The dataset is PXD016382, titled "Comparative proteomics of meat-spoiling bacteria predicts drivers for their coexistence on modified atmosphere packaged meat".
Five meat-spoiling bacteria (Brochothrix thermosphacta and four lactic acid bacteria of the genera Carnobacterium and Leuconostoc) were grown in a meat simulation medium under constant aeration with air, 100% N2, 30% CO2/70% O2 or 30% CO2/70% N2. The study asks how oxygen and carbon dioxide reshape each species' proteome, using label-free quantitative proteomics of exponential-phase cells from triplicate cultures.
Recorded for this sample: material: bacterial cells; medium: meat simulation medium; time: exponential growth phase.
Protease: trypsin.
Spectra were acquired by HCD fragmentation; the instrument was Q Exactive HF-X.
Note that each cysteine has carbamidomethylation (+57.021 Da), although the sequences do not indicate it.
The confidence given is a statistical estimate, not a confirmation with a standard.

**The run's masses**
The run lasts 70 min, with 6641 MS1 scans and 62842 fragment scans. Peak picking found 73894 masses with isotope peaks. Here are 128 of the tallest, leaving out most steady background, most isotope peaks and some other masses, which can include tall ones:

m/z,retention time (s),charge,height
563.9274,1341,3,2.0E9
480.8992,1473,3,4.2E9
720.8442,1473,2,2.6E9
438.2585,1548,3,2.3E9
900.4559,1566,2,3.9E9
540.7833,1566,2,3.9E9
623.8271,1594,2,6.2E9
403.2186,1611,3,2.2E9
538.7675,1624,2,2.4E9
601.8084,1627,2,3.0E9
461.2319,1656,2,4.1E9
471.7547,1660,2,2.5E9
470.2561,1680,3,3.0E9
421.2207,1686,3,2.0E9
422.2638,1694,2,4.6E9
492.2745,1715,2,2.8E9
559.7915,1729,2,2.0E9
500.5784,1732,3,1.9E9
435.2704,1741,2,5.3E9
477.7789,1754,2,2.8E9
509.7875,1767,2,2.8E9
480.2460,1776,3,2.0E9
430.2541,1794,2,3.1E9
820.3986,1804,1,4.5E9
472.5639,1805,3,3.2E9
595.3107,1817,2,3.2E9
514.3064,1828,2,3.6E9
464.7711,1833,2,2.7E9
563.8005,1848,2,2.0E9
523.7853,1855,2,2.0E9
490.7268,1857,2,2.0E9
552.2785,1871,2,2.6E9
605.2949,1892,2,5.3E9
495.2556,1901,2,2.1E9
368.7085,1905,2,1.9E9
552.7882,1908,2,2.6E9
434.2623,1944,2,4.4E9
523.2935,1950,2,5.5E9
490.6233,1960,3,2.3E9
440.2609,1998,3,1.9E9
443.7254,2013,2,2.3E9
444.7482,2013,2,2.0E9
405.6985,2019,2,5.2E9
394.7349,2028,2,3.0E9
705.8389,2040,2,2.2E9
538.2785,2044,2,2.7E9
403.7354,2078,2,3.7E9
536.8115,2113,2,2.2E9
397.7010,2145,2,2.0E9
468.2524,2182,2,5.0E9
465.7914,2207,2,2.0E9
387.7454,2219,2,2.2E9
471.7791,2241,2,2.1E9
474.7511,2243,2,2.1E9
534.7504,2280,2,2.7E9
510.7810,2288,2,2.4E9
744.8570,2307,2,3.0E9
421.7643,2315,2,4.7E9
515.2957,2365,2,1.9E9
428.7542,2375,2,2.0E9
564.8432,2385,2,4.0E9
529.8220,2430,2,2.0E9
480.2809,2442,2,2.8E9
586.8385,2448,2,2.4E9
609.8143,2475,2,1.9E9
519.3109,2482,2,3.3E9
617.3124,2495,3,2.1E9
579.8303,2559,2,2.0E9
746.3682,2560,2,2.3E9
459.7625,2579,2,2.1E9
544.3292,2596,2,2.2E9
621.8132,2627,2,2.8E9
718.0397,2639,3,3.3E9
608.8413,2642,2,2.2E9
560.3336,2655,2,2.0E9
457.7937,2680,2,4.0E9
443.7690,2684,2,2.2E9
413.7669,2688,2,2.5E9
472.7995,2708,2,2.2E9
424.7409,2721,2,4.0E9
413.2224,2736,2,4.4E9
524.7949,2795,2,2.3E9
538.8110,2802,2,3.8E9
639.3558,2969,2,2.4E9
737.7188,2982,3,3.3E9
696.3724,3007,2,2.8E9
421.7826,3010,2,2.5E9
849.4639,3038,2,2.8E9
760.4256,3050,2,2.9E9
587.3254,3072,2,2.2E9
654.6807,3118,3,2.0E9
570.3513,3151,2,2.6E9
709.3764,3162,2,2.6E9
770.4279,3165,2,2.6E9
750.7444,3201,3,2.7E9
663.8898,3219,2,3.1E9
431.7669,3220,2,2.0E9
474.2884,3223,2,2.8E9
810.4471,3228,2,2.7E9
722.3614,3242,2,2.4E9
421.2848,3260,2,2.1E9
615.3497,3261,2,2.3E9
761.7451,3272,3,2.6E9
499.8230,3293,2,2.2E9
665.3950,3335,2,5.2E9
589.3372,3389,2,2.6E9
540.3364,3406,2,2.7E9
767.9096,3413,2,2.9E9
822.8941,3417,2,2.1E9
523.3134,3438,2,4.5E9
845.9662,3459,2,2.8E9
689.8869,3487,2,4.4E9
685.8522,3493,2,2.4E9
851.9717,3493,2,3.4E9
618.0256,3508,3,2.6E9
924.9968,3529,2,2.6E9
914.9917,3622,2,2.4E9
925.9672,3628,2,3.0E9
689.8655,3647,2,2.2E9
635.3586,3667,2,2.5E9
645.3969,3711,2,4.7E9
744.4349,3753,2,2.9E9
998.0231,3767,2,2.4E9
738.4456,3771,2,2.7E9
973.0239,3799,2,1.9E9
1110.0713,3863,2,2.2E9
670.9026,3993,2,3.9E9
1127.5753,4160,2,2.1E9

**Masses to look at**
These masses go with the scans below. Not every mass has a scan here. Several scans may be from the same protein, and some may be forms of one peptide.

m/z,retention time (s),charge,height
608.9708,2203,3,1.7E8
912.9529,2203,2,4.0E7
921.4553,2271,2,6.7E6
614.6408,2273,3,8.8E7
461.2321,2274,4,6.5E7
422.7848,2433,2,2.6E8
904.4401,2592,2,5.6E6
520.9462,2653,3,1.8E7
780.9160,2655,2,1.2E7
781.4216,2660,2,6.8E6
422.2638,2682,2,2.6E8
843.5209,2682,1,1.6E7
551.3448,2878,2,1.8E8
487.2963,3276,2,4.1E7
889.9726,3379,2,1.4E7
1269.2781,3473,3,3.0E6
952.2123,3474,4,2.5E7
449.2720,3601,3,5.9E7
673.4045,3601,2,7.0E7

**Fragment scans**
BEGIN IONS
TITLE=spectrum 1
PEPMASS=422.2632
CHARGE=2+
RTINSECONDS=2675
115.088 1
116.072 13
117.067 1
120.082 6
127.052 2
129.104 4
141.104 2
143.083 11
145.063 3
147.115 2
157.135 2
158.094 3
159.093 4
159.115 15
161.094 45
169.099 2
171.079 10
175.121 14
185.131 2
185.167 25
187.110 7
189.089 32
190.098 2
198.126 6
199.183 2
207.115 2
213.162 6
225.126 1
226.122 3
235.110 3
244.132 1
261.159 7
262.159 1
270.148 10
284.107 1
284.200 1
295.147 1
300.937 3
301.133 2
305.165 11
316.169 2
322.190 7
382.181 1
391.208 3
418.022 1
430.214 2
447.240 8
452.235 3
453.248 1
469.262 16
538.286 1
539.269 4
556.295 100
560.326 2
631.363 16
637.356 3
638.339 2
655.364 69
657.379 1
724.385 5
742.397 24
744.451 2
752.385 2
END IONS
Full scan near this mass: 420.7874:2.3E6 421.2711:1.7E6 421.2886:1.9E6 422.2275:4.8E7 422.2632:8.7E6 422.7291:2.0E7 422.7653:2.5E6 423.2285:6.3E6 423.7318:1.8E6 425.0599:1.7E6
Assignment: VIAIWNK
Match confidence: very likely
Fragment annotation: y1 147.115 | y2 261.159 | y3 447.240 | y4 560.326 | y5 631.363 | y6 744.451 | b2 213.162 | b3 284.200 | y1-H2O 129.104 | y2-NH3 244.132 | y3-NH3 430.214 | a2 185.167 | imm W 159.093
Probably mixed in: TSVSFFR, 2+, precursor 422.23. Ions: y1 175.121 | b2 189.089 | y2 322.190 | y3 469.262 | y4 556.295 | y5 655.364 | y6 742.397

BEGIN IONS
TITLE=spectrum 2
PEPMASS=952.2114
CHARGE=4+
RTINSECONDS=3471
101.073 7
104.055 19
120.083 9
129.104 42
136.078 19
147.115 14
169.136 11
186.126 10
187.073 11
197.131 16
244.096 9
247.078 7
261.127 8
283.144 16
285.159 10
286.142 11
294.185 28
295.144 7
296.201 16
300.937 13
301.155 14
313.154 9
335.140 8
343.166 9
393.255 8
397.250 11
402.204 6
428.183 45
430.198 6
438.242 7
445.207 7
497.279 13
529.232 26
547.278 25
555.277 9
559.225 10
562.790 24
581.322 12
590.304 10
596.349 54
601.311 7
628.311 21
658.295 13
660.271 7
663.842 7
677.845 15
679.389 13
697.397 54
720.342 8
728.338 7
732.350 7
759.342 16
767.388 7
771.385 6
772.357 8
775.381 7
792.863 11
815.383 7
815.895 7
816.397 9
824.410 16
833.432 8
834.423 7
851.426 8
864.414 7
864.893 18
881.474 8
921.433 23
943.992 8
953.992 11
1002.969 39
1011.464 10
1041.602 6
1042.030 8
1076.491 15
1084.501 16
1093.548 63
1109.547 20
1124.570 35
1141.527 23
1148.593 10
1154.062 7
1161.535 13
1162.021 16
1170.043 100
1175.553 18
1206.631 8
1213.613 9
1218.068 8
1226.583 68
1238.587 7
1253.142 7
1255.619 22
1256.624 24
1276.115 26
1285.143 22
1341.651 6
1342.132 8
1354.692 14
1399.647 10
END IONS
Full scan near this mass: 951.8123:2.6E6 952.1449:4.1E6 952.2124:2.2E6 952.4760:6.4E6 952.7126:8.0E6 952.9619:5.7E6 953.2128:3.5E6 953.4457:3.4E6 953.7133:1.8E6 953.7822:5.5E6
Assignment: DGKPVVTPSQDMVLGNYYLTMEEEGREGEGMVFK
Match confidence: near certain
Fragment annotation: y1 147.115 | y2 294.185 | y3 393.255 | y3++ 197.131 | y5 581.322 | y7 767.388 | y10 1109.547 | y10++ 555.277 | y11 1238.587 | y15++ 864.893 | y16++ 921.433 | y17++ 1002.969 | y18++ 1084.501 | y19++ 1141.527 | y20++ 1170.043 | y21++ 1226.583 | y22++ 1276.115 | b3 301.155 | b5 497.279 | b6 596.349 | b7 697.397 | b9 881.474 | b11 1124.570 | b11++ 562.790 | b12 1255.619 | b12++ 628.311 | b13 1354.692 | b13++ 677.845 | y1-H2O 129.104 | y20-NH3++ 1161.535 | y21-NH3++ 1218.068 | b3-H2O 283.144 | b7-H2O 679.389 | internal GK 186.126 | internal EG 187.073 | internal QD 244.096 | internal DM 247.078 | internal LGN 285.159 | internal TPS 286.142 | internal PSQ-H2O 295.144 | internal PVV 296.201 | internal PSQ 313.154 | internal GNY 335.140 | internal PVVT 397.250 | internal PSQD 428.183 | internal PSQDM 559.225 | internal PSQDMV 658.295 | imm Q 101.073 | imm M 104.055 | imm F 120.083 | imm Y 136.078 | b12 13C 1256.624

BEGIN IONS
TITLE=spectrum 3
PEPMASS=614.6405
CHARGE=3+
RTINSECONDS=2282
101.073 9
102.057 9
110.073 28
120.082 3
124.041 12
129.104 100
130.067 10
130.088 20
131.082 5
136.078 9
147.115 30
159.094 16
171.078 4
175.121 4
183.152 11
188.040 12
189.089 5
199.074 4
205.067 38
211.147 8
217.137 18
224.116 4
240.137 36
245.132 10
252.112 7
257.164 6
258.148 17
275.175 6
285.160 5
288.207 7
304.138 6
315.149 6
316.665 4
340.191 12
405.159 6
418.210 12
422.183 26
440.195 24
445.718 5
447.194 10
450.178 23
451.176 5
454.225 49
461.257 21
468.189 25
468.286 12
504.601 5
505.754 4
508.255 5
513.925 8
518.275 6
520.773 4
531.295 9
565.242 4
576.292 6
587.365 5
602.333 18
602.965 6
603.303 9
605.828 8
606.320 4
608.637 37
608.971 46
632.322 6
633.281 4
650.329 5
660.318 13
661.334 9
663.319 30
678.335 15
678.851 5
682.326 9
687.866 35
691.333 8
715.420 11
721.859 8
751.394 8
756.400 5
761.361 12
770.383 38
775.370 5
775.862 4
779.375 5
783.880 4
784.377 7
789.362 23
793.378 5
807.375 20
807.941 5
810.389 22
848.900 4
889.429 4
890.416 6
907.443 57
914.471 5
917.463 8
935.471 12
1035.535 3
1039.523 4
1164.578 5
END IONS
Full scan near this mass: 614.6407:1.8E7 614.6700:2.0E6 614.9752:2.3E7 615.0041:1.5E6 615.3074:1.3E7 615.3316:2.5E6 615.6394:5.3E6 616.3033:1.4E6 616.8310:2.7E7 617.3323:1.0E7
Assignment: ESNHPIEKPFSDWQK
Match confidence: near certain
Fragment annotation: y1 147.115 | y2 275.175 | y3 461.257 | y5 663.319 | y6 810.389 | y7 907.443 | y7++ 454.225 | y8 1035.535 | y8++ 518.275 | y9 1164.578 | y11++ 687.866 | y12++ 756.400 | y12+++ 504.601 | b4 468.189 | b5 565.242 | b6 678.335 | b7 807.375 | b8 935.471 | b12++ 691.333 | b13++ 784.377 | y1-H2O 129.104 | y1-NH3 130.088 | y2-H2O 257.164 | y2-NH3 258.148 | y7-H2O 889.429 | y7-NH3 890.416 | b2-H2O 199.074 | b4-H2O 450.178 | b6-H2O 660.318 | b7-H2O 789.362 | b8-H2O 917.463 | b9-NH3++ 508.255 | b12-H2O++ 682.326 | b13-H2O++ 775.370 | b13-NH3++ 775.862 | a1 102.057 | a2 189.089 | a4 440.195 | a7 779.375 | prec-H2O+++ 608.637 | prec-NH3+++ 608.971 | internal PI-CO 183.152 | internal PI 211.147 | internal PF-CO 217.137 | internal NH-CO 224.116 | internal PF 245.132 | internal NH 252.112 | internal WQ 315.149 | internal PIE 340.191 | internal PFSD 447.194 | internal PIEK 468.286 | imm Q 101.073 | imm H 110.073 | imm F 120.082 | imm W 159.094

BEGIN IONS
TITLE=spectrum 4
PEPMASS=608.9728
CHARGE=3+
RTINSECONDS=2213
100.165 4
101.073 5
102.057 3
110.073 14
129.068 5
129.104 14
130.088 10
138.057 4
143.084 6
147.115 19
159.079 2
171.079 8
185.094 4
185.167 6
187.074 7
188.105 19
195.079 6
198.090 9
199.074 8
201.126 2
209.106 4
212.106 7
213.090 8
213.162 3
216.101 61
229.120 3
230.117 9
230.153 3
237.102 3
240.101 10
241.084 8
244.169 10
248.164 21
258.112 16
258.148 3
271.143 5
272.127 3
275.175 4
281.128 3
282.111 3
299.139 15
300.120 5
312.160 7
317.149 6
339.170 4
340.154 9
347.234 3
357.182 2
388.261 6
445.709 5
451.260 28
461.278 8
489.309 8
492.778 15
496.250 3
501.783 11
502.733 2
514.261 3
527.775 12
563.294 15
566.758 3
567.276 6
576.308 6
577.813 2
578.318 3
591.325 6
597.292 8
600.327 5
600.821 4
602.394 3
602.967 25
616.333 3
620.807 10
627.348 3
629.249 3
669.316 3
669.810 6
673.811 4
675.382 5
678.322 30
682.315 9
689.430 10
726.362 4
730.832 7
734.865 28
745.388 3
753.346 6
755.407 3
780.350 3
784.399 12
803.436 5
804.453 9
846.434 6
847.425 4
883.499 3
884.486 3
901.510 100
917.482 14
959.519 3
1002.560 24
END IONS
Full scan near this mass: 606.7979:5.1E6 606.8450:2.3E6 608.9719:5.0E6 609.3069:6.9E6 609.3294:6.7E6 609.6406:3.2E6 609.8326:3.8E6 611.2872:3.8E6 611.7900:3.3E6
Assignment: QEVLDDAHNQVDNVTK
Match confidence: near certain
Fragment annotation: y1 147.115 | y2 248.164 | y3 347.234 | y4 461.278 | y5 576.308 | y6 675.382 | y7 803.436 | y8 917.482 | y9++ 527.775 | y10++ 563.294 | y11++ 620.807 | y12++ 678.322 | y13++ 734.865 | y14++ 784.399 | b2 258.112 | b3 357.182 | y1-H2O 129.104 | y1-NH3 130.088 | y2-H2O 230.153 | y12-H2O++ 669.316 | y12-NH3++ 669.810 | b2-H2O 240.101 | b2-NH3 241.084 | b3-H2O 339.170 | b3-NH3 340.154 | b6-H2O 682.315 | b7-H2O 753.346 | b8-H2O++ 445.709 | b9-H2O++ 502.733 | b10-H2O++ 566.758 | b12-H2O++ 673.811 | b13-H2O++ 730.832 | a1 101.073 | a2 230.117 | prec-H2O+++ 602.967 | imm E 102.057 | imm H 110.073
Probably mixed in: NTTPDSLTLQK, 2+, precursor 609.33. Ions: b2 216.101 | y2 275.175 | b3 317.149 | y3 388.261 | y4 489.309 | y5 602.394 | y6 689.430 | y7 804.453 | y8 901.510 | y9 1002.560

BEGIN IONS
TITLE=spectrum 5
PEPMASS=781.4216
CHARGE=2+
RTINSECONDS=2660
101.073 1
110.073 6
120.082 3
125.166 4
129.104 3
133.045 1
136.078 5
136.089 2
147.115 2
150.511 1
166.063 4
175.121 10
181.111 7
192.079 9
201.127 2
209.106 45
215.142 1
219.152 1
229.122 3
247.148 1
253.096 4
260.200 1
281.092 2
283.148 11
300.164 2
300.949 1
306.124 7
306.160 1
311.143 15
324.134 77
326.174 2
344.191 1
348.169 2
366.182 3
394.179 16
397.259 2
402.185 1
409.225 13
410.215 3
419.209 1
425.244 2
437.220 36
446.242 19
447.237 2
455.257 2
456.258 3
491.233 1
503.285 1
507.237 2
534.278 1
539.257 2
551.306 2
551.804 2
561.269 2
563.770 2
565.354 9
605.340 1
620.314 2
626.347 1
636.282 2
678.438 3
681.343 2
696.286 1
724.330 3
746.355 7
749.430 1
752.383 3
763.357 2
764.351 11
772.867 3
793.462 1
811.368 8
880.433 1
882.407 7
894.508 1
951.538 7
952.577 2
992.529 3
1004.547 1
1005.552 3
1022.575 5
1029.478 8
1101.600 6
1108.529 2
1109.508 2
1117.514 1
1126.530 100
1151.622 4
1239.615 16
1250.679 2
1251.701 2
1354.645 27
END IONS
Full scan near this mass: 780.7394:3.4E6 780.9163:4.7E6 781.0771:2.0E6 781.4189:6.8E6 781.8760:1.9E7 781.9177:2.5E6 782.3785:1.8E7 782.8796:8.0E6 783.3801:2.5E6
Assignment: YFVEAGTDIPAHIK with an M+1 precursor
Match confidence: very likely
Fragment annotation: y1 147.115 | y2 260.200 | y3 397.259 | y5 565.354 | y6 678.438 | y7 793.462 | y8 894.508 | y9 951.538 | y10 1022.575 | y11 1151.622 | y12 1250.679 | b2 311.143 | b3 410.215 | b4 539.257 | y1-H2O 129.104 | y10-NH3 1005.552 | a2 283.148 | imm H 110.073 | imm F 120.082 | imm Y 136.078

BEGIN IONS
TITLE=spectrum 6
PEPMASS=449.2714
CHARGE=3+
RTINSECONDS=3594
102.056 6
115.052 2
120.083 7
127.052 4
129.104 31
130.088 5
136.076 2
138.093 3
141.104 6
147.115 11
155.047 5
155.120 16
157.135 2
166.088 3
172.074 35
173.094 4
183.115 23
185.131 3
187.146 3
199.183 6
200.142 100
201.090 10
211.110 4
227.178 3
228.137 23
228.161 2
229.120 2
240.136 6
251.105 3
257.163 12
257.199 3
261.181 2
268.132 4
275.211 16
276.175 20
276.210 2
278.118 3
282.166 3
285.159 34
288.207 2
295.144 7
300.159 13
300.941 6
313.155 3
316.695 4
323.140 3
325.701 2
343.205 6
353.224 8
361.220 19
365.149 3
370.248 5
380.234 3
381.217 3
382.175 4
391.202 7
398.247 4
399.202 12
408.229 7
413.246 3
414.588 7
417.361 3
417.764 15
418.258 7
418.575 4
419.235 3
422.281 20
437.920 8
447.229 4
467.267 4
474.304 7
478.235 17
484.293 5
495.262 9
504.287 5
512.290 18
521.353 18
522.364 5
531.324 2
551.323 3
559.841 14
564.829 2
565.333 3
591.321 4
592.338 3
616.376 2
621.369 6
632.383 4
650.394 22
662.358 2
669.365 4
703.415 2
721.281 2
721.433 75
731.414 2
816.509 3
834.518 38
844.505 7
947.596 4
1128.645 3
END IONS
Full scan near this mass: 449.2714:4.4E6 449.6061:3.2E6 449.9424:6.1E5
Assignment: NLGNIIAEVFKK
Match confidence: near certain
Fragment annotation: y1 147.115 | y2 275.211 | y3 422.281 | y4 521.353 | y4++ 261.181 | y5 650.394 | y5++ 325.701 | y6 721.433 | y6++ 361.220 | y7 834.518 | y7++ 417.764 | y8 947.596 | y8++ 474.304 | y9++ 531.324 | y10++ 559.841 | y11++ 616.376 | b2 228.137 | b3 285.159 | b4 399.202 | b5 512.290 | y1-H2O 129.104 | y1-NH3 130.088 | y2-H2O 257.199 | y5-H2O 632.383 | y5-H2O++ 316.695 | y6-H2O 703.415 | y7-H2O 816.509 | y10-NH3++ 551.323 | b2-NH3 211.110 | b3-NH3 268.132 | b4-NH3 382.175 | b5-NH3 495.262 | a2 200.142 | a3 257.163 | a5 484.293 | internal IA-CO 157.135 | internal GN 172.074 | internal AE-CO 173.094 | internal IA 185.131 | internal II-CO 199.183 | internal AE 201.090 | internal II 227.178 | internal EV 229.120 | internal FK 276.175 | internal AEV 300.159 | internal LGNI 398.247 | internal IAEV 413.246 | internal AEVF 447.229 | internal EVFK 504.287 | imm E 102.056 | imm F 120.083

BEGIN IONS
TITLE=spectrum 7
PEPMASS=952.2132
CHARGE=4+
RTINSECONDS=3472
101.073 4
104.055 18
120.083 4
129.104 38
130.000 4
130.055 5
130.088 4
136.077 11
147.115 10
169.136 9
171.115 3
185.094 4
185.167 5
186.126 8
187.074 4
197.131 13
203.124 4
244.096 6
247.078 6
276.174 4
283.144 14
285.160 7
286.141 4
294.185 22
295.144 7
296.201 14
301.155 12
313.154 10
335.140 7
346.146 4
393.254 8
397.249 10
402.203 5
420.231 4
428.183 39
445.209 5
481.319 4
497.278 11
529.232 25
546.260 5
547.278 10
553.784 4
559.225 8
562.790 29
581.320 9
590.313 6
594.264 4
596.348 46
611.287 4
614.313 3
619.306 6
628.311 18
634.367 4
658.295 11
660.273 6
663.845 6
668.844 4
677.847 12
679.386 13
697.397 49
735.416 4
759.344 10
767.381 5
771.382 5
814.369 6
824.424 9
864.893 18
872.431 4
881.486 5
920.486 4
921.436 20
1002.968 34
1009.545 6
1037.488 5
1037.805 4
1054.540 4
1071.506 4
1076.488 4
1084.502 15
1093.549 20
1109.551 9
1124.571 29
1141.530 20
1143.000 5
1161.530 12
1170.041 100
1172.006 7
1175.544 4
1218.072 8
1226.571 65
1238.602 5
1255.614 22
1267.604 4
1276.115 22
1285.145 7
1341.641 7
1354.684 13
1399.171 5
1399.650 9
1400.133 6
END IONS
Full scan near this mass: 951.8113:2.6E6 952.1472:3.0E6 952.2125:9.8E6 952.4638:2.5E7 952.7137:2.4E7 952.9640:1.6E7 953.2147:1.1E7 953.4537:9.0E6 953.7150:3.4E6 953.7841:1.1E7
The same precursor as scan 2 and at about the same time. The peaks in common include that scan's y15++, y16++, y17++, y18++, y19++, y20++, y21++ and y22++.
Assignment: DGKPVVTPSQDMVLGNYYLTMEEEGREGEGMVFK
Match confidence: near certain
Fragment annotation: y1 147.115 | y2 294.185 | y3 393.254 | y3++ 197.131 | y5 581.320 | y7 767.381 | y10 1109.551 | y11 1238.602 | y14++ 814.369 | y15++ 864.893 | y16++ 921.436 | y17++ 1002.968 | y18++ 1084.502 | y19++ 1141.530 | y20++ 1170.041 | y21++ 1226.571 | y22++ 1276.115 | y23++ 1341.641 | b3 301.155 | b5 497.278 | b6 596.348 | b7 697.397 | b9 881.486 | b10 1009.545 | b11 1124.571 | b11++ 562.790 | b12 1255.614 | b12++ 628.311 | b13 1354.684 | b13++ 677.847 | y1-H2O 129.104 | y1-NH3 130.088 | y2-H2O 276.174 | y11-NH3++ 611.287 | y20-NH3++ 1161.530 | y21-NH3++ 1218.072 | y22-NH3++ 1267.604 | b3-H2O 283.144 | b7-H2O 679.386 | b11-H2O++ 553.784 | b12-H2O++ 619.306 | b13-H2O++ 668.844 | internal LG 171.115 | internal PS 185.094 | internal GK 186.126 | internal EG 187.074 | internal QD 244.096 | internal DM 247.078 | internal LGN 285.160 | internal TPS 286.141 | internal PSQ-H2O 295.144 | internal PVV 296.201 | internal PSQ 313.154 | internal GNY 335.140 | internal DMV 346.146 | internal PVVT 397.249 | internal PSQD 428.183 | internal PSQDM 559.225 | internal PSQDMV 658.295 | imm Q 101.073 | imm M 104.055 | imm F 120.083 | imm Y 136.077

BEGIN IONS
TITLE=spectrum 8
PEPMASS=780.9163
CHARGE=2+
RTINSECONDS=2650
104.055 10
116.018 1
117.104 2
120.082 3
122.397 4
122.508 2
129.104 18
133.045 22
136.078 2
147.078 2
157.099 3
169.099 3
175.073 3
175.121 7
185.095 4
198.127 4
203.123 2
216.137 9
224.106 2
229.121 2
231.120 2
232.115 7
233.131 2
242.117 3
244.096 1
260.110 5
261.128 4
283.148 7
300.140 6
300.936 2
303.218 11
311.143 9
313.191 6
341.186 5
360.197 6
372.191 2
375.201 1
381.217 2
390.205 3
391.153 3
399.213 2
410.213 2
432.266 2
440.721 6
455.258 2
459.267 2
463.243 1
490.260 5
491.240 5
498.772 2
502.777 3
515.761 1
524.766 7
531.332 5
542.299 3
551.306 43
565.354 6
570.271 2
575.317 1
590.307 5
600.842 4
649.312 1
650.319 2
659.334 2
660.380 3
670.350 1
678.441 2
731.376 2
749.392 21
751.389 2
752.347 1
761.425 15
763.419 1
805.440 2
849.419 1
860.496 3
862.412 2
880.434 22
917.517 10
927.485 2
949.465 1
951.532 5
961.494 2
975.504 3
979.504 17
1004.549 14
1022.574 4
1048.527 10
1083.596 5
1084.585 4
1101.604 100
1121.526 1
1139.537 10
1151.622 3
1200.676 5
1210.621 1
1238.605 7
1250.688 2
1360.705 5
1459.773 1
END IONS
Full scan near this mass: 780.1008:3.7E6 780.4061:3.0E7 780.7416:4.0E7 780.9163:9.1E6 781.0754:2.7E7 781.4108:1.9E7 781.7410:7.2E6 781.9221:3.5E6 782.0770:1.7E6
Assignment: YFVEAGTDIPAHIK
Match confidence: very likely
Fragment annotation: y5 565.354 | y6 678.441 | y9 951.532 | y10 1022.574 | y11 1151.622 | y12 1250.688 | b2 311.143 | b3 410.213 | y1-H2O 129.104 | b6-H2O 649.312 | a2 283.148 | imm F 120.082 | imm Y 136.078
Probably mixed in: SSSKPYVMVCVPSGVTEVEKR, 3+, precursor 780.41. Ions: b2 175.073 | y1 175.121 | y2 303.218 | b4 390.205 | y4 531.332 | b6 650.319 | y5 660.380 | b7 749.392 | y6 761.425 | y7 860.496 | b8 880.434 | y8 917.517 | b9 979.504 | y9 1004.549 | y10 1101.604 | b10 1139.537 | y11 1200.676 | b11 1238.605 | y12 1360.705 | y13 1459.773

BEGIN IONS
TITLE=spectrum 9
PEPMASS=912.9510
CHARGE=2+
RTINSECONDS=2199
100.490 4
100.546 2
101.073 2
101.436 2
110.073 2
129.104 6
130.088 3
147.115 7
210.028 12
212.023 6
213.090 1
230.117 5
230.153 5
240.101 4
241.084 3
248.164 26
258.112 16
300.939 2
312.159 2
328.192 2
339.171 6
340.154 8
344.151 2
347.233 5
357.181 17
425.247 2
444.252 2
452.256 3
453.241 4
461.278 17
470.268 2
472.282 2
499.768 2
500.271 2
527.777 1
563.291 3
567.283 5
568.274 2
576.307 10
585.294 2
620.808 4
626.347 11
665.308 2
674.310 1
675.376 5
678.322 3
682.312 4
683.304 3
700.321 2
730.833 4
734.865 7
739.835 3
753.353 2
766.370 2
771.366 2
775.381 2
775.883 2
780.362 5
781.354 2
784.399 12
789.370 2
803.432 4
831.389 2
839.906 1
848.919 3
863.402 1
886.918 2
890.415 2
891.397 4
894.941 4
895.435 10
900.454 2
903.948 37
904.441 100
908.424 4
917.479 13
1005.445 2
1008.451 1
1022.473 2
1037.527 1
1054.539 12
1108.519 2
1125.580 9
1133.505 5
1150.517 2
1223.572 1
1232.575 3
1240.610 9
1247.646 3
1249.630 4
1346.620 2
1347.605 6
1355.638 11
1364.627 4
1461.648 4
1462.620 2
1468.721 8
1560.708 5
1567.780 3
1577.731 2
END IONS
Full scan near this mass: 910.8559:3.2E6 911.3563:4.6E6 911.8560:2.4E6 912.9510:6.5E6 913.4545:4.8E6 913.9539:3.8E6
The same neutral mass as scan 4, in a different charge state and at about the same time. Recurring here: scan 4's y7, y8, y9++, y10++, y11++, y12++, y13++ and y14++.
Assignment: QEVLDDAHNQVDNVTK
Match confidence: near certain
Fragment annotation: y1 147.115 | y2 248.164 | y3 347.233 | y4 461.278 | y5 576.307 | y6 675.376 | y7 803.432 | y8 917.479 | y9 1054.539 | y9++ 527.777 | y10 1125.580 | y10++ 563.291 | y11 1240.610 | y11++ 620.808 | y12 1355.638 | y12++ 678.322 | y13 1468.721 | y13++ 734.865 | y14 1567.780 | y14++ 784.399 | y15++ 848.919 | b2 258.112 | b3 357.181 | b4 470.268 | b5 585.294 | b6 700.321 | b7 771.366 | b8 908.424 | b9 1022.473 | b12 1364.627 | b13++ 739.835 | b14 1577.731 | b14++ 789.370 | b15++ 839.906 | y1-H2O 129.104 | y1-NH3 130.088 | y2-H2O 230.153 | y4-NH3 444.252 | y8-NH3 900.454 | y11-NH3 1223.572 | y14-NH3++ 775.883 | b2-H2O 240.101 | b2-NH3 241.084 | b3-H2O 339.171 | b3-NH3 340.154 | b4-H2O 452.256 | b4-NH3 453.241 | b5-H2O 567.283 | b5-NH3 568.274 | b6-H2O 682.312 | b6-NH3 683.304 | b7-H2O 753.353 | b8-H2O 890.415 | b8-NH3 891.397 | b9-NH3 1005.445 | b10-NH3 1133.505 | b11-NH3 1232.575 | b12-H2O 1346.620 | b12-NH3 1347.605 | b13-NH3 1461.648 | b13-H2O++ 730.833 | b14-NH3 1560.708 | b14-H2O++ 780.362 | b15-NH3++ 831.389 | a1 101.073 | a2 230.117 | prec-H2O++ 903.948 | prec-NH3++ 904.441 | internal VLD 328.192 | internal LDD 344.151 | imm H 110.073

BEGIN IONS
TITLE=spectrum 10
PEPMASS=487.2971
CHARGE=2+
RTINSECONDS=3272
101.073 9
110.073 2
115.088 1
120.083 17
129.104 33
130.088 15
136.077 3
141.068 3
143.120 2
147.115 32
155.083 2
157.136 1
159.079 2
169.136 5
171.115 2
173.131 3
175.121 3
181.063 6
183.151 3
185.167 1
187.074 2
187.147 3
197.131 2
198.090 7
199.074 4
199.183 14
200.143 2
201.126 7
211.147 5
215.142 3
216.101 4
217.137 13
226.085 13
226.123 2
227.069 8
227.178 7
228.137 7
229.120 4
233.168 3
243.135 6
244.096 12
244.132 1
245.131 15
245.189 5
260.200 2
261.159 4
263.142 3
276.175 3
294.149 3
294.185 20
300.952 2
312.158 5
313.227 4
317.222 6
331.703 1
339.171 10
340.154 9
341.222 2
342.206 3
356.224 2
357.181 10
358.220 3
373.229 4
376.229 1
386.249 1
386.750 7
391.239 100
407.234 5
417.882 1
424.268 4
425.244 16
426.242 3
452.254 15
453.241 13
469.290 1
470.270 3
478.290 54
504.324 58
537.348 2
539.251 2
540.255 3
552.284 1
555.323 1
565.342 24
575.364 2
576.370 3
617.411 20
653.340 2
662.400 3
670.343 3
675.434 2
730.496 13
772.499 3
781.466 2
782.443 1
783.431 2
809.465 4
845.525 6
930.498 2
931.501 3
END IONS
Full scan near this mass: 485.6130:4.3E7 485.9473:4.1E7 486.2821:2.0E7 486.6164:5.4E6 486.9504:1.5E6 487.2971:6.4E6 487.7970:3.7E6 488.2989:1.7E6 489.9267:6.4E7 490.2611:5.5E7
Assignment: QDLILPFK
Match confidence: near certain
Fragment annotation: y1 147.115 | y2 294.185 | y3 391.239 | y4 504.324 | y5 617.411 | y6 730.496 | y7 845.525 | b2 244.096 | b3 357.181 | b4 470.270 | y1-H2O 129.104 | y1-NH3 130.088 | y2-H2O 276.175 | y3-H2O 373.229 | b2-H2O 226.085 | b2-NH3 227.069 | b3-H2O 339.171 | b3-NH3 340.154 | b4-H2O 452.254 | b4-NH3 453.241 | b5-H2O 565.342 | b6-H2O 662.400 | b7-H2O 809.465 | a1 101.073 | a2 216.101 | prec-H2O++ 478.290 | internal LP-CO 183.151 | internal LI-CO 199.183 | internal DL-CO 201.126 | internal LP 211.147 | internal PF-CO 217.137 | internal LI 227.178 | internal DL 229.120 | internal PF 245.131 | internal DLI 342.206 | internal LPF 358.220 | imm F 120.083

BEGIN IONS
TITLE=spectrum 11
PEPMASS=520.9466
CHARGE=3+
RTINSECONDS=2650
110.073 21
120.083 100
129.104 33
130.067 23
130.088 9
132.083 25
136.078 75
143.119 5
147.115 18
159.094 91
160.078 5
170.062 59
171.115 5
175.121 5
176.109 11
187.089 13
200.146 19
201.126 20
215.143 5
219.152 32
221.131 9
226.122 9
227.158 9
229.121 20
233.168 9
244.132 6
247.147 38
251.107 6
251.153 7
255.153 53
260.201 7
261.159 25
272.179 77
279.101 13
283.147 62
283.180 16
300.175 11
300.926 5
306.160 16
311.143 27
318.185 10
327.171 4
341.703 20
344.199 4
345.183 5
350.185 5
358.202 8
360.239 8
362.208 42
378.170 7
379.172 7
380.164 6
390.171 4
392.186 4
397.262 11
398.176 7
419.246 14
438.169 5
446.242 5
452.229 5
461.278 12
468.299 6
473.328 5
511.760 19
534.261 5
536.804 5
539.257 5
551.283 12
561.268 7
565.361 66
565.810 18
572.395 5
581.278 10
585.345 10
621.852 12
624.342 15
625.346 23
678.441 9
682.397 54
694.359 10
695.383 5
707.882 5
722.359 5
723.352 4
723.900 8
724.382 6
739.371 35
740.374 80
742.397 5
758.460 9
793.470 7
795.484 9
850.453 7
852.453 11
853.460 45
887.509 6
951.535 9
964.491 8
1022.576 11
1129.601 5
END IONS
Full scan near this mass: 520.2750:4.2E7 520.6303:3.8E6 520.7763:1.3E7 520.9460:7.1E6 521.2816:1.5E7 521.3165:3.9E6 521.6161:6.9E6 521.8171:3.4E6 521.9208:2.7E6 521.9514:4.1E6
The same neutral mass as scan 8, at another charge and at about the same time. The peaks in common include that scan's b2, y6, y9 and y10.
Assignment: YFVEAGTDIPAHIK
Match confidence: near certain
Fragment annotation: y1 147.115 | y2 260.201 | y3 397.262 | y4 468.299 | y5++ 283.180 | y6 678.441 | y7 793.470 | y9 951.535 | y10 1022.576 | b2 311.143 | b4 539.257 | y1-H2O 129.104 | y1-NH3 130.088 | a2 283.147 | internal PAH 306.160 | internal IPAH 419.246 | imm H 110.073 | imm F 120.083 | imm Y 136.078
Probably mixed in: WLDYVTNK, 2+, precursor 519.77. Ions: y2 261.159 | b2 300.175 | y3 362.208 | y4 461.278 | y5 624.342 | y6 739.371 | y7 852.453

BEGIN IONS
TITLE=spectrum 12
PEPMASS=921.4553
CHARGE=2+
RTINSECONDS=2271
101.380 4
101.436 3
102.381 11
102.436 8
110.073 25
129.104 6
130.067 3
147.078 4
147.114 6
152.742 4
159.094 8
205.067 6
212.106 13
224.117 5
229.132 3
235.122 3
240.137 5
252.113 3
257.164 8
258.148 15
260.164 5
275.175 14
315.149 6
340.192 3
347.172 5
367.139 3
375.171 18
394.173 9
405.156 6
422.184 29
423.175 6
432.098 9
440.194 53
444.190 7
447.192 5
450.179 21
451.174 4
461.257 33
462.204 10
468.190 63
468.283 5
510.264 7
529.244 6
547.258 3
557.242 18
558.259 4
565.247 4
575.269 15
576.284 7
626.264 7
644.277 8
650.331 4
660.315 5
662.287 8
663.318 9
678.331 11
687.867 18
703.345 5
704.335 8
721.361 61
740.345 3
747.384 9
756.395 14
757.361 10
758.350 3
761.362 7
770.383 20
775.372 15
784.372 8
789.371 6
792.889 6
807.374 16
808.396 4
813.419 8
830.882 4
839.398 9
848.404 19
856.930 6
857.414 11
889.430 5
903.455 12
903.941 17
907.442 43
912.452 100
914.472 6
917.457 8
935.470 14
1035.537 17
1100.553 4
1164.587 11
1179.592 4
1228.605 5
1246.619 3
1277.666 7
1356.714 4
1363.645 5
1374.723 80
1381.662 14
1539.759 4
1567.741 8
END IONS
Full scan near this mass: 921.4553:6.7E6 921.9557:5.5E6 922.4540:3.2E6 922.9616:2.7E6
Same neutral mass as scan 3, at another charge and at about the same time. The peaks in common include that scan's y2, y3, y5, y7, y8, y9, y11++ and y12++.
Assignment: ESNHPIEKPFSDWQK
Match confidence: near certain
Fragment annotation: y1 147.114 | y2 275.175 | y3 461.257 | y4 576.284 | y5 663.318 | y7 907.442 | y8 1035.537 | y9 1164.587 | y10 1277.666 | y11 1374.723 | y11++ 687.867 | y12++ 756.395 | y13++ 813.419 | y14++ 856.930 | b4 468.190 | b5 565.247 | b6 678.331 | b7 807.374 | b8 935.470 | b10 1179.592 | b12 1381.662 | b13 1567.741 | b13++ 784.372 | b14++ 848.404 | y1-H2O 129.104 | y2-H2O 257.164 | y2-NH3 258.148 | y7-H2O 889.430 | y11-H2O 1356.714 | y12-H2O++ 747.384 | b4-H2O 450.179 | b6-H2O 660.315 | b7-H2O 789.371 | b8-H2O 917.457 | b12-H2O 1363.645 | b13-H2O++ 775.372 | b14-H2O++ 839.398 | a4 440.194 | a6 650.331 | prec-H2O++ 912.452 | internal NH-CO 224.117 | internal HP 235.122 | internal NH 252.113 | internal WQ 315.149 | internal PIE 340.192 | internal PFSD 447.192 | imm H 110.073 | imm W 159.094

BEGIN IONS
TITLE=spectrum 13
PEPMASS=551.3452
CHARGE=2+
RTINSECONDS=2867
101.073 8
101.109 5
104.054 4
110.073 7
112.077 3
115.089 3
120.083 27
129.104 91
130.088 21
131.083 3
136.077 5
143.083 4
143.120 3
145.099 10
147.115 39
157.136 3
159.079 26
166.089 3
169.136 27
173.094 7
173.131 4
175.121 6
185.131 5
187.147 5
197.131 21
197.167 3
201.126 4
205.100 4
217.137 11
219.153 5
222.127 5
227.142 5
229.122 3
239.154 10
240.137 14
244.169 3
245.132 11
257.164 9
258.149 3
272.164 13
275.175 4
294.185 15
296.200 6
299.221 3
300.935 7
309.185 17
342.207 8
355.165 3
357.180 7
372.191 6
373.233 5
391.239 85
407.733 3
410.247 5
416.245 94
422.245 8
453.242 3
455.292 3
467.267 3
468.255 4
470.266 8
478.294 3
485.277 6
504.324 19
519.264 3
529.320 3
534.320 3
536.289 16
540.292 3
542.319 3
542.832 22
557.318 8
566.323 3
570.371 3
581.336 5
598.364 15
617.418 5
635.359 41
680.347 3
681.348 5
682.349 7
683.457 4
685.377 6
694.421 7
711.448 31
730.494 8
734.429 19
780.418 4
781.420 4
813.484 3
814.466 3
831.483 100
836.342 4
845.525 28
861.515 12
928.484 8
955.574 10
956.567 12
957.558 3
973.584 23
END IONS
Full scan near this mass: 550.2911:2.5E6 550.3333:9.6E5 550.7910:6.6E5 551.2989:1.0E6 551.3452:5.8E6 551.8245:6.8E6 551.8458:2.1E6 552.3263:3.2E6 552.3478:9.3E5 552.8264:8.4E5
Compared with scan 10, this peptide measures about 128.10 Da heavier. Recurring here: that scan's y1, y2, y3, y4, y6 and y7. Moved by the same mass: that scan's b2 to 372.191 (b3 here), b3 to 485.277 (b4 here), b4 to 598.364 (b5 here).
Assignment: KQDLILPFK
Match confidence: near certain
Fragment annotation: y1 147.115 | y2 294.185 | y3 391.239 | y4 504.324 | y6 730.494 | y7 845.525 | y8 973.584 | b2 257.164 | b3 372.191 | b4 485.277 | b5 598.364 | b6 711.448 | b8 955.574 | b8++ 478.294 | y1-H2O 129.104 | y1-NH3 130.088 | b2-H2O 239.154 | b2-NH3 240.137 | b3-NH3 355.165 | b4-H2O 467.267 | b4-NH3 468.255 | b5-NH3 581.336 | b6-NH3 694.421 | a1 101.109 | a5 570.371 | a6 683.457 | prec-NH3++ 542.832 | internal DLI 342.207 | internal QDL 357.180 | internal DLIL 455.292 | internal QDLI 470.266 | imm Q 101.073 | imm F 120.083
Probably mixed in: TGLPVVNFQK, 2+, precursor 551.82. Ions: b2 159.079 | b3 272.164 | y2 275.175 | y3 422.245 | y4 536.289 | y5 635.359 | y6 734.429 | y7 831.483

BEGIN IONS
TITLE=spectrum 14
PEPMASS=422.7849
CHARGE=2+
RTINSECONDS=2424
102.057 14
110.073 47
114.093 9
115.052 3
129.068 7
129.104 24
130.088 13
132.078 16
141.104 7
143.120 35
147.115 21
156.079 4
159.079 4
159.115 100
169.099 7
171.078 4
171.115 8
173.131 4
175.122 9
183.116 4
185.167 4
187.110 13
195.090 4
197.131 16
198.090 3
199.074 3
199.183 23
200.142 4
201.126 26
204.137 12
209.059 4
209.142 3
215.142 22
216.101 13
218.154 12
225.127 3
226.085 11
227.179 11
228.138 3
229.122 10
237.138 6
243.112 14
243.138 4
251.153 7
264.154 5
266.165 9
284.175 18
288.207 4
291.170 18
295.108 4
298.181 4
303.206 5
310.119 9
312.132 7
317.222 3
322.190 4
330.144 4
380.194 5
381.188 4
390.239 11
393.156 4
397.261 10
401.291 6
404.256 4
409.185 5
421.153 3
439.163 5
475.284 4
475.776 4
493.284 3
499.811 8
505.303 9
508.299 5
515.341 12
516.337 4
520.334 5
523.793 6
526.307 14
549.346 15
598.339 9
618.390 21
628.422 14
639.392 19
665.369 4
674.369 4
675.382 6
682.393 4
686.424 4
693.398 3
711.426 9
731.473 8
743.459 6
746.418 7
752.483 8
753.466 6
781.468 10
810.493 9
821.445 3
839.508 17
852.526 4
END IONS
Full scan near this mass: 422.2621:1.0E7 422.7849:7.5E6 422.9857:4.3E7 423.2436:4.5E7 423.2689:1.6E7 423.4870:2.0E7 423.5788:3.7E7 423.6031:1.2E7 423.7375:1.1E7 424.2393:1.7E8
Assignment: ILITTVGK
Match confidence: toss-up
Could also be: LLITTVGK, toss-up
Fragment annotation, taking the likeliest candidate: y1 147.115 | y2 204.137 | y3 303.206 | y4 404.256 | y5 505.303 | y6 618.390 | y7 731.473 | b2 227.179 | y1-H2O 129.104 | y1-NH3 130.088 | y2-NH3 187.110 | a2 199.183

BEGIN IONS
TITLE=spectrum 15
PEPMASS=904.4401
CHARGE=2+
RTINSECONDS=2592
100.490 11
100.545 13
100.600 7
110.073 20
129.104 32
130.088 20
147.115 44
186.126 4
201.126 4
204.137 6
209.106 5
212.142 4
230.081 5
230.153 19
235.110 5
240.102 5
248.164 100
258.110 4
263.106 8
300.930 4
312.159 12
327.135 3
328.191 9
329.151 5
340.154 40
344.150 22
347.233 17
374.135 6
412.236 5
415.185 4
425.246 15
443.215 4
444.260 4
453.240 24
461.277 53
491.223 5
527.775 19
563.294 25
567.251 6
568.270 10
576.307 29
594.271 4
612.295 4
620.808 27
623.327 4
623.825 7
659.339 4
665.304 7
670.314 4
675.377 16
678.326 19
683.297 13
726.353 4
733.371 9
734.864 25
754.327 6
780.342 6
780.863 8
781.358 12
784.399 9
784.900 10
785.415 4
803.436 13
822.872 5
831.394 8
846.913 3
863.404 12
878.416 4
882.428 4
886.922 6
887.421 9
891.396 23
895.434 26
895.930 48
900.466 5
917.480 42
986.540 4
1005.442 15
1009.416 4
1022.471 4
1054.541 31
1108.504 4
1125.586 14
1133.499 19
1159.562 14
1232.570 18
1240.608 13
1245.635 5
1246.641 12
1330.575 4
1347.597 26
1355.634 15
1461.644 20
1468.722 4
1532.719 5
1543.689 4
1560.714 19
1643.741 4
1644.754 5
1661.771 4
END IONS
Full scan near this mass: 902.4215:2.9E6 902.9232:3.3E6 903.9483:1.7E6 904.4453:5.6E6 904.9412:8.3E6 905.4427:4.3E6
Compared with scan 9, this peptide measures about 17.02 Da lighter. The peaks in common include that scan's y10++, y11, y11++, y12, y12++, y13, y13++ and y14++. Shifted by that mass: that scan's b3 to 340.154, b4 to 453.240, b5 to 568.270, b6 to 683.297, b8 to 891.396.
Assignment: [Gln->pyro-Glu]-QEVLDDAHNQVDNVTK
Match confidence: near certain
Fragment annotation: y1 147.115 | y2 248.164 | y3 347.233 | y4 461.277 | y5 576.307 | y6 675.377 | y7 803.436 | y8 917.480 | y9 1054.541 | y9++ 527.775 | y10 1125.586 | y10++ 563.294 | y11 1240.608 | y11++ 620.808 | y12 1355.634 | y12++ 678.326 | y13 1468.722 | y13++ 734.864 | y14++ 784.399 | b3 340.154 | b4 453.240 | b5 568.270 | b6 683.297 | b8 891.396 | b9 1005.442 | b10 1133.499 | b10++ 567.251 | b11 1232.570 | b12 1347.597 | b13 1461.644 | b14 1560.714 | b14++ 780.863 | b15 1661.771 | y1-H2O 129.104 | y1-NH3 130.088 | y2-H2O 230.153 | y11-NH3++ 612.295 | y13-NH3++ 726.353 | b12-NH3 1330.575 | b12-H2O++ 665.304 | b14-NH3 1543.689 | b15-H2O 1643.741 | b15-NH3++ 822.872 | a3 312.159 | a4 425.246 | a8 863.404 | a14 1532.719 | prec-H2O++ 895.434 | prec-NH3++ 895.930 | internal VT 201.126 | internal AH 209.106 | internal DN 230.081 | internal VLD 328.191 | internal VDN 329.151 | internal LDD 344.150 | internal LDDA 415.185 | imm H 110.073 | b14++ 13C 781.358 | y14++ 13C 784.900 | b15-H2O 13C 1644.754

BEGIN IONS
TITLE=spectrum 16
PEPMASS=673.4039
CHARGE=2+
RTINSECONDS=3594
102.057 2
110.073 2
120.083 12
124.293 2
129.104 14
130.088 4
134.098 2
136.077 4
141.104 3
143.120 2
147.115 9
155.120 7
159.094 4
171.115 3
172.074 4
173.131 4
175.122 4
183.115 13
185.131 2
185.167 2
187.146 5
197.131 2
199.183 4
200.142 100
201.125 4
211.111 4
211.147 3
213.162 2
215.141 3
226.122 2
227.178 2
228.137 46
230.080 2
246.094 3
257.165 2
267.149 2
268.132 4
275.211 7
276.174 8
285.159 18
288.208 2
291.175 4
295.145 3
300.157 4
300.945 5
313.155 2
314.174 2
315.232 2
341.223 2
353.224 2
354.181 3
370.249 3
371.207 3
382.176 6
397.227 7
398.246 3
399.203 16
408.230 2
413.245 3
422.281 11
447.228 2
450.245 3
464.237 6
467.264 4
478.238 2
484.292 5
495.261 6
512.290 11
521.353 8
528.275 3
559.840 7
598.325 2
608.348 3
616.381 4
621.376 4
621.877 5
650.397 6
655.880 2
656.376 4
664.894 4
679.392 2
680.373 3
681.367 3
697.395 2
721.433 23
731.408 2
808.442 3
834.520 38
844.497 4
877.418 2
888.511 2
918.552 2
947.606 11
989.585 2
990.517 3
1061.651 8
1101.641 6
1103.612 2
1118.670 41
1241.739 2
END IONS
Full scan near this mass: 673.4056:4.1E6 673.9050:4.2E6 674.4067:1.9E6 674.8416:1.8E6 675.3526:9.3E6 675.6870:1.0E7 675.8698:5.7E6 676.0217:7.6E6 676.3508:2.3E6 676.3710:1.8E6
Same neutral mass as scan 6, at another charge and at about the same time. Recurring here: that scan's y3, y4, y5, y6, y7, y8, y10++ and y11++.
Assignment: NLGNIIAEVFKK
Match confidence: near certain
Fragment annotation: y1 147.115 | y2 275.211 | y3 422.281 | y4 521.353 | y5 650.397 | y6 721.433 | y7 834.520 | y8 947.606 | y9 1061.651 | y10 1118.670 | y10++ 559.840 | y11++ 616.381 | b2 228.137 | b3 285.159 | b4 399.203 | b5 512.290 | y1-H2O 129.104 | y1-NH3 130.088 | y10-NH3 1101.641 | b2-NH3 211.111 | b3-H2O 267.149 | b3-NH3 268.132 | b4-NH3 382.176 | b5-NH3 495.261 | b6-NH3 608.348 | b7-NH3 679.392 | a2 200.142 | a3 257.165 | a4 371.207 | a5 484.292 | prec-NH3++ 664.894 | internal LG-CO 143.120 | internal LG 171.115 | internal GN 172.074 | internal IA 185.131 | internal II-CO 199.183 | internal II 227.178 | internal FK 276.174 | internal AEV 300.157 | internal IAE 314.174 | internal NII 341.223 | internal LGNI 398.246 | internal IAEV 413.245 | internal AEVF 447.228 | imm E 102.057 | imm F 120.083

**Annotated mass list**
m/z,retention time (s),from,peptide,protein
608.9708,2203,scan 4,QEVLDDAHNQVDNVTK,rpoC
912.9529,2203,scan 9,QEVLDDAHNQVDNVTK,rpoC
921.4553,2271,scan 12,ESNHPIEKPFSDWQK,rpoC
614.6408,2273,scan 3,ESNHPIEKPFSDWQK,rpoC
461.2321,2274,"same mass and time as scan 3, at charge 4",ESNHPIEKPFSDWQK,rpoC
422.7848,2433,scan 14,ILITTVGK (I or L uncertain),rpoC
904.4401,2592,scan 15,[Gln->pyro-Glu]-QEVLDDAHNQVDNVTK,rpoC
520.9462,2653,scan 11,YFVEAGTDIPAHIK,rpoC
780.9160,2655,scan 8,YFVEAGTDIPAHIK,rpoC
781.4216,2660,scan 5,YFVEAGTDIPAHIK with an M+1 precursor,rpoC
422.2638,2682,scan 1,VIAIWNK,rpoC
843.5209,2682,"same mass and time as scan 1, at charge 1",VIAIWNK,rpoC
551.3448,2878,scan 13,KQDLILPFK,rpoC
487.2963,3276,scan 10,QDLILPFK,rpoC
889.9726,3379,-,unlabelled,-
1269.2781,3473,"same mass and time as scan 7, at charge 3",DGKPVVTPSQDMVLGNYYLTMEEEGREGEGMVFK,rpoC
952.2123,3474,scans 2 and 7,DGKPVVTPSQDMVLGNYYLTMEEEGREGEGMVFK,rpoC
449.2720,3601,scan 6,NLGNIIAEVFKK,rpoC
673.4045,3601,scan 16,NLGNIIAEVFKK,rpoC

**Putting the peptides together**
- Scans 1, 2, 3, 4, 5, 6, 7, 8, 9, 10, 11, 12, 13, 14, 15 and 16: 9 peptides of DNA-directed RNA polymerase subunit beta' (rpoC, A0AAW9JXY1). These scans cover residues 484-517, 547-561, 564-571, 601-623, 626-637, 677-692 and 708-714 of its 1215 residues.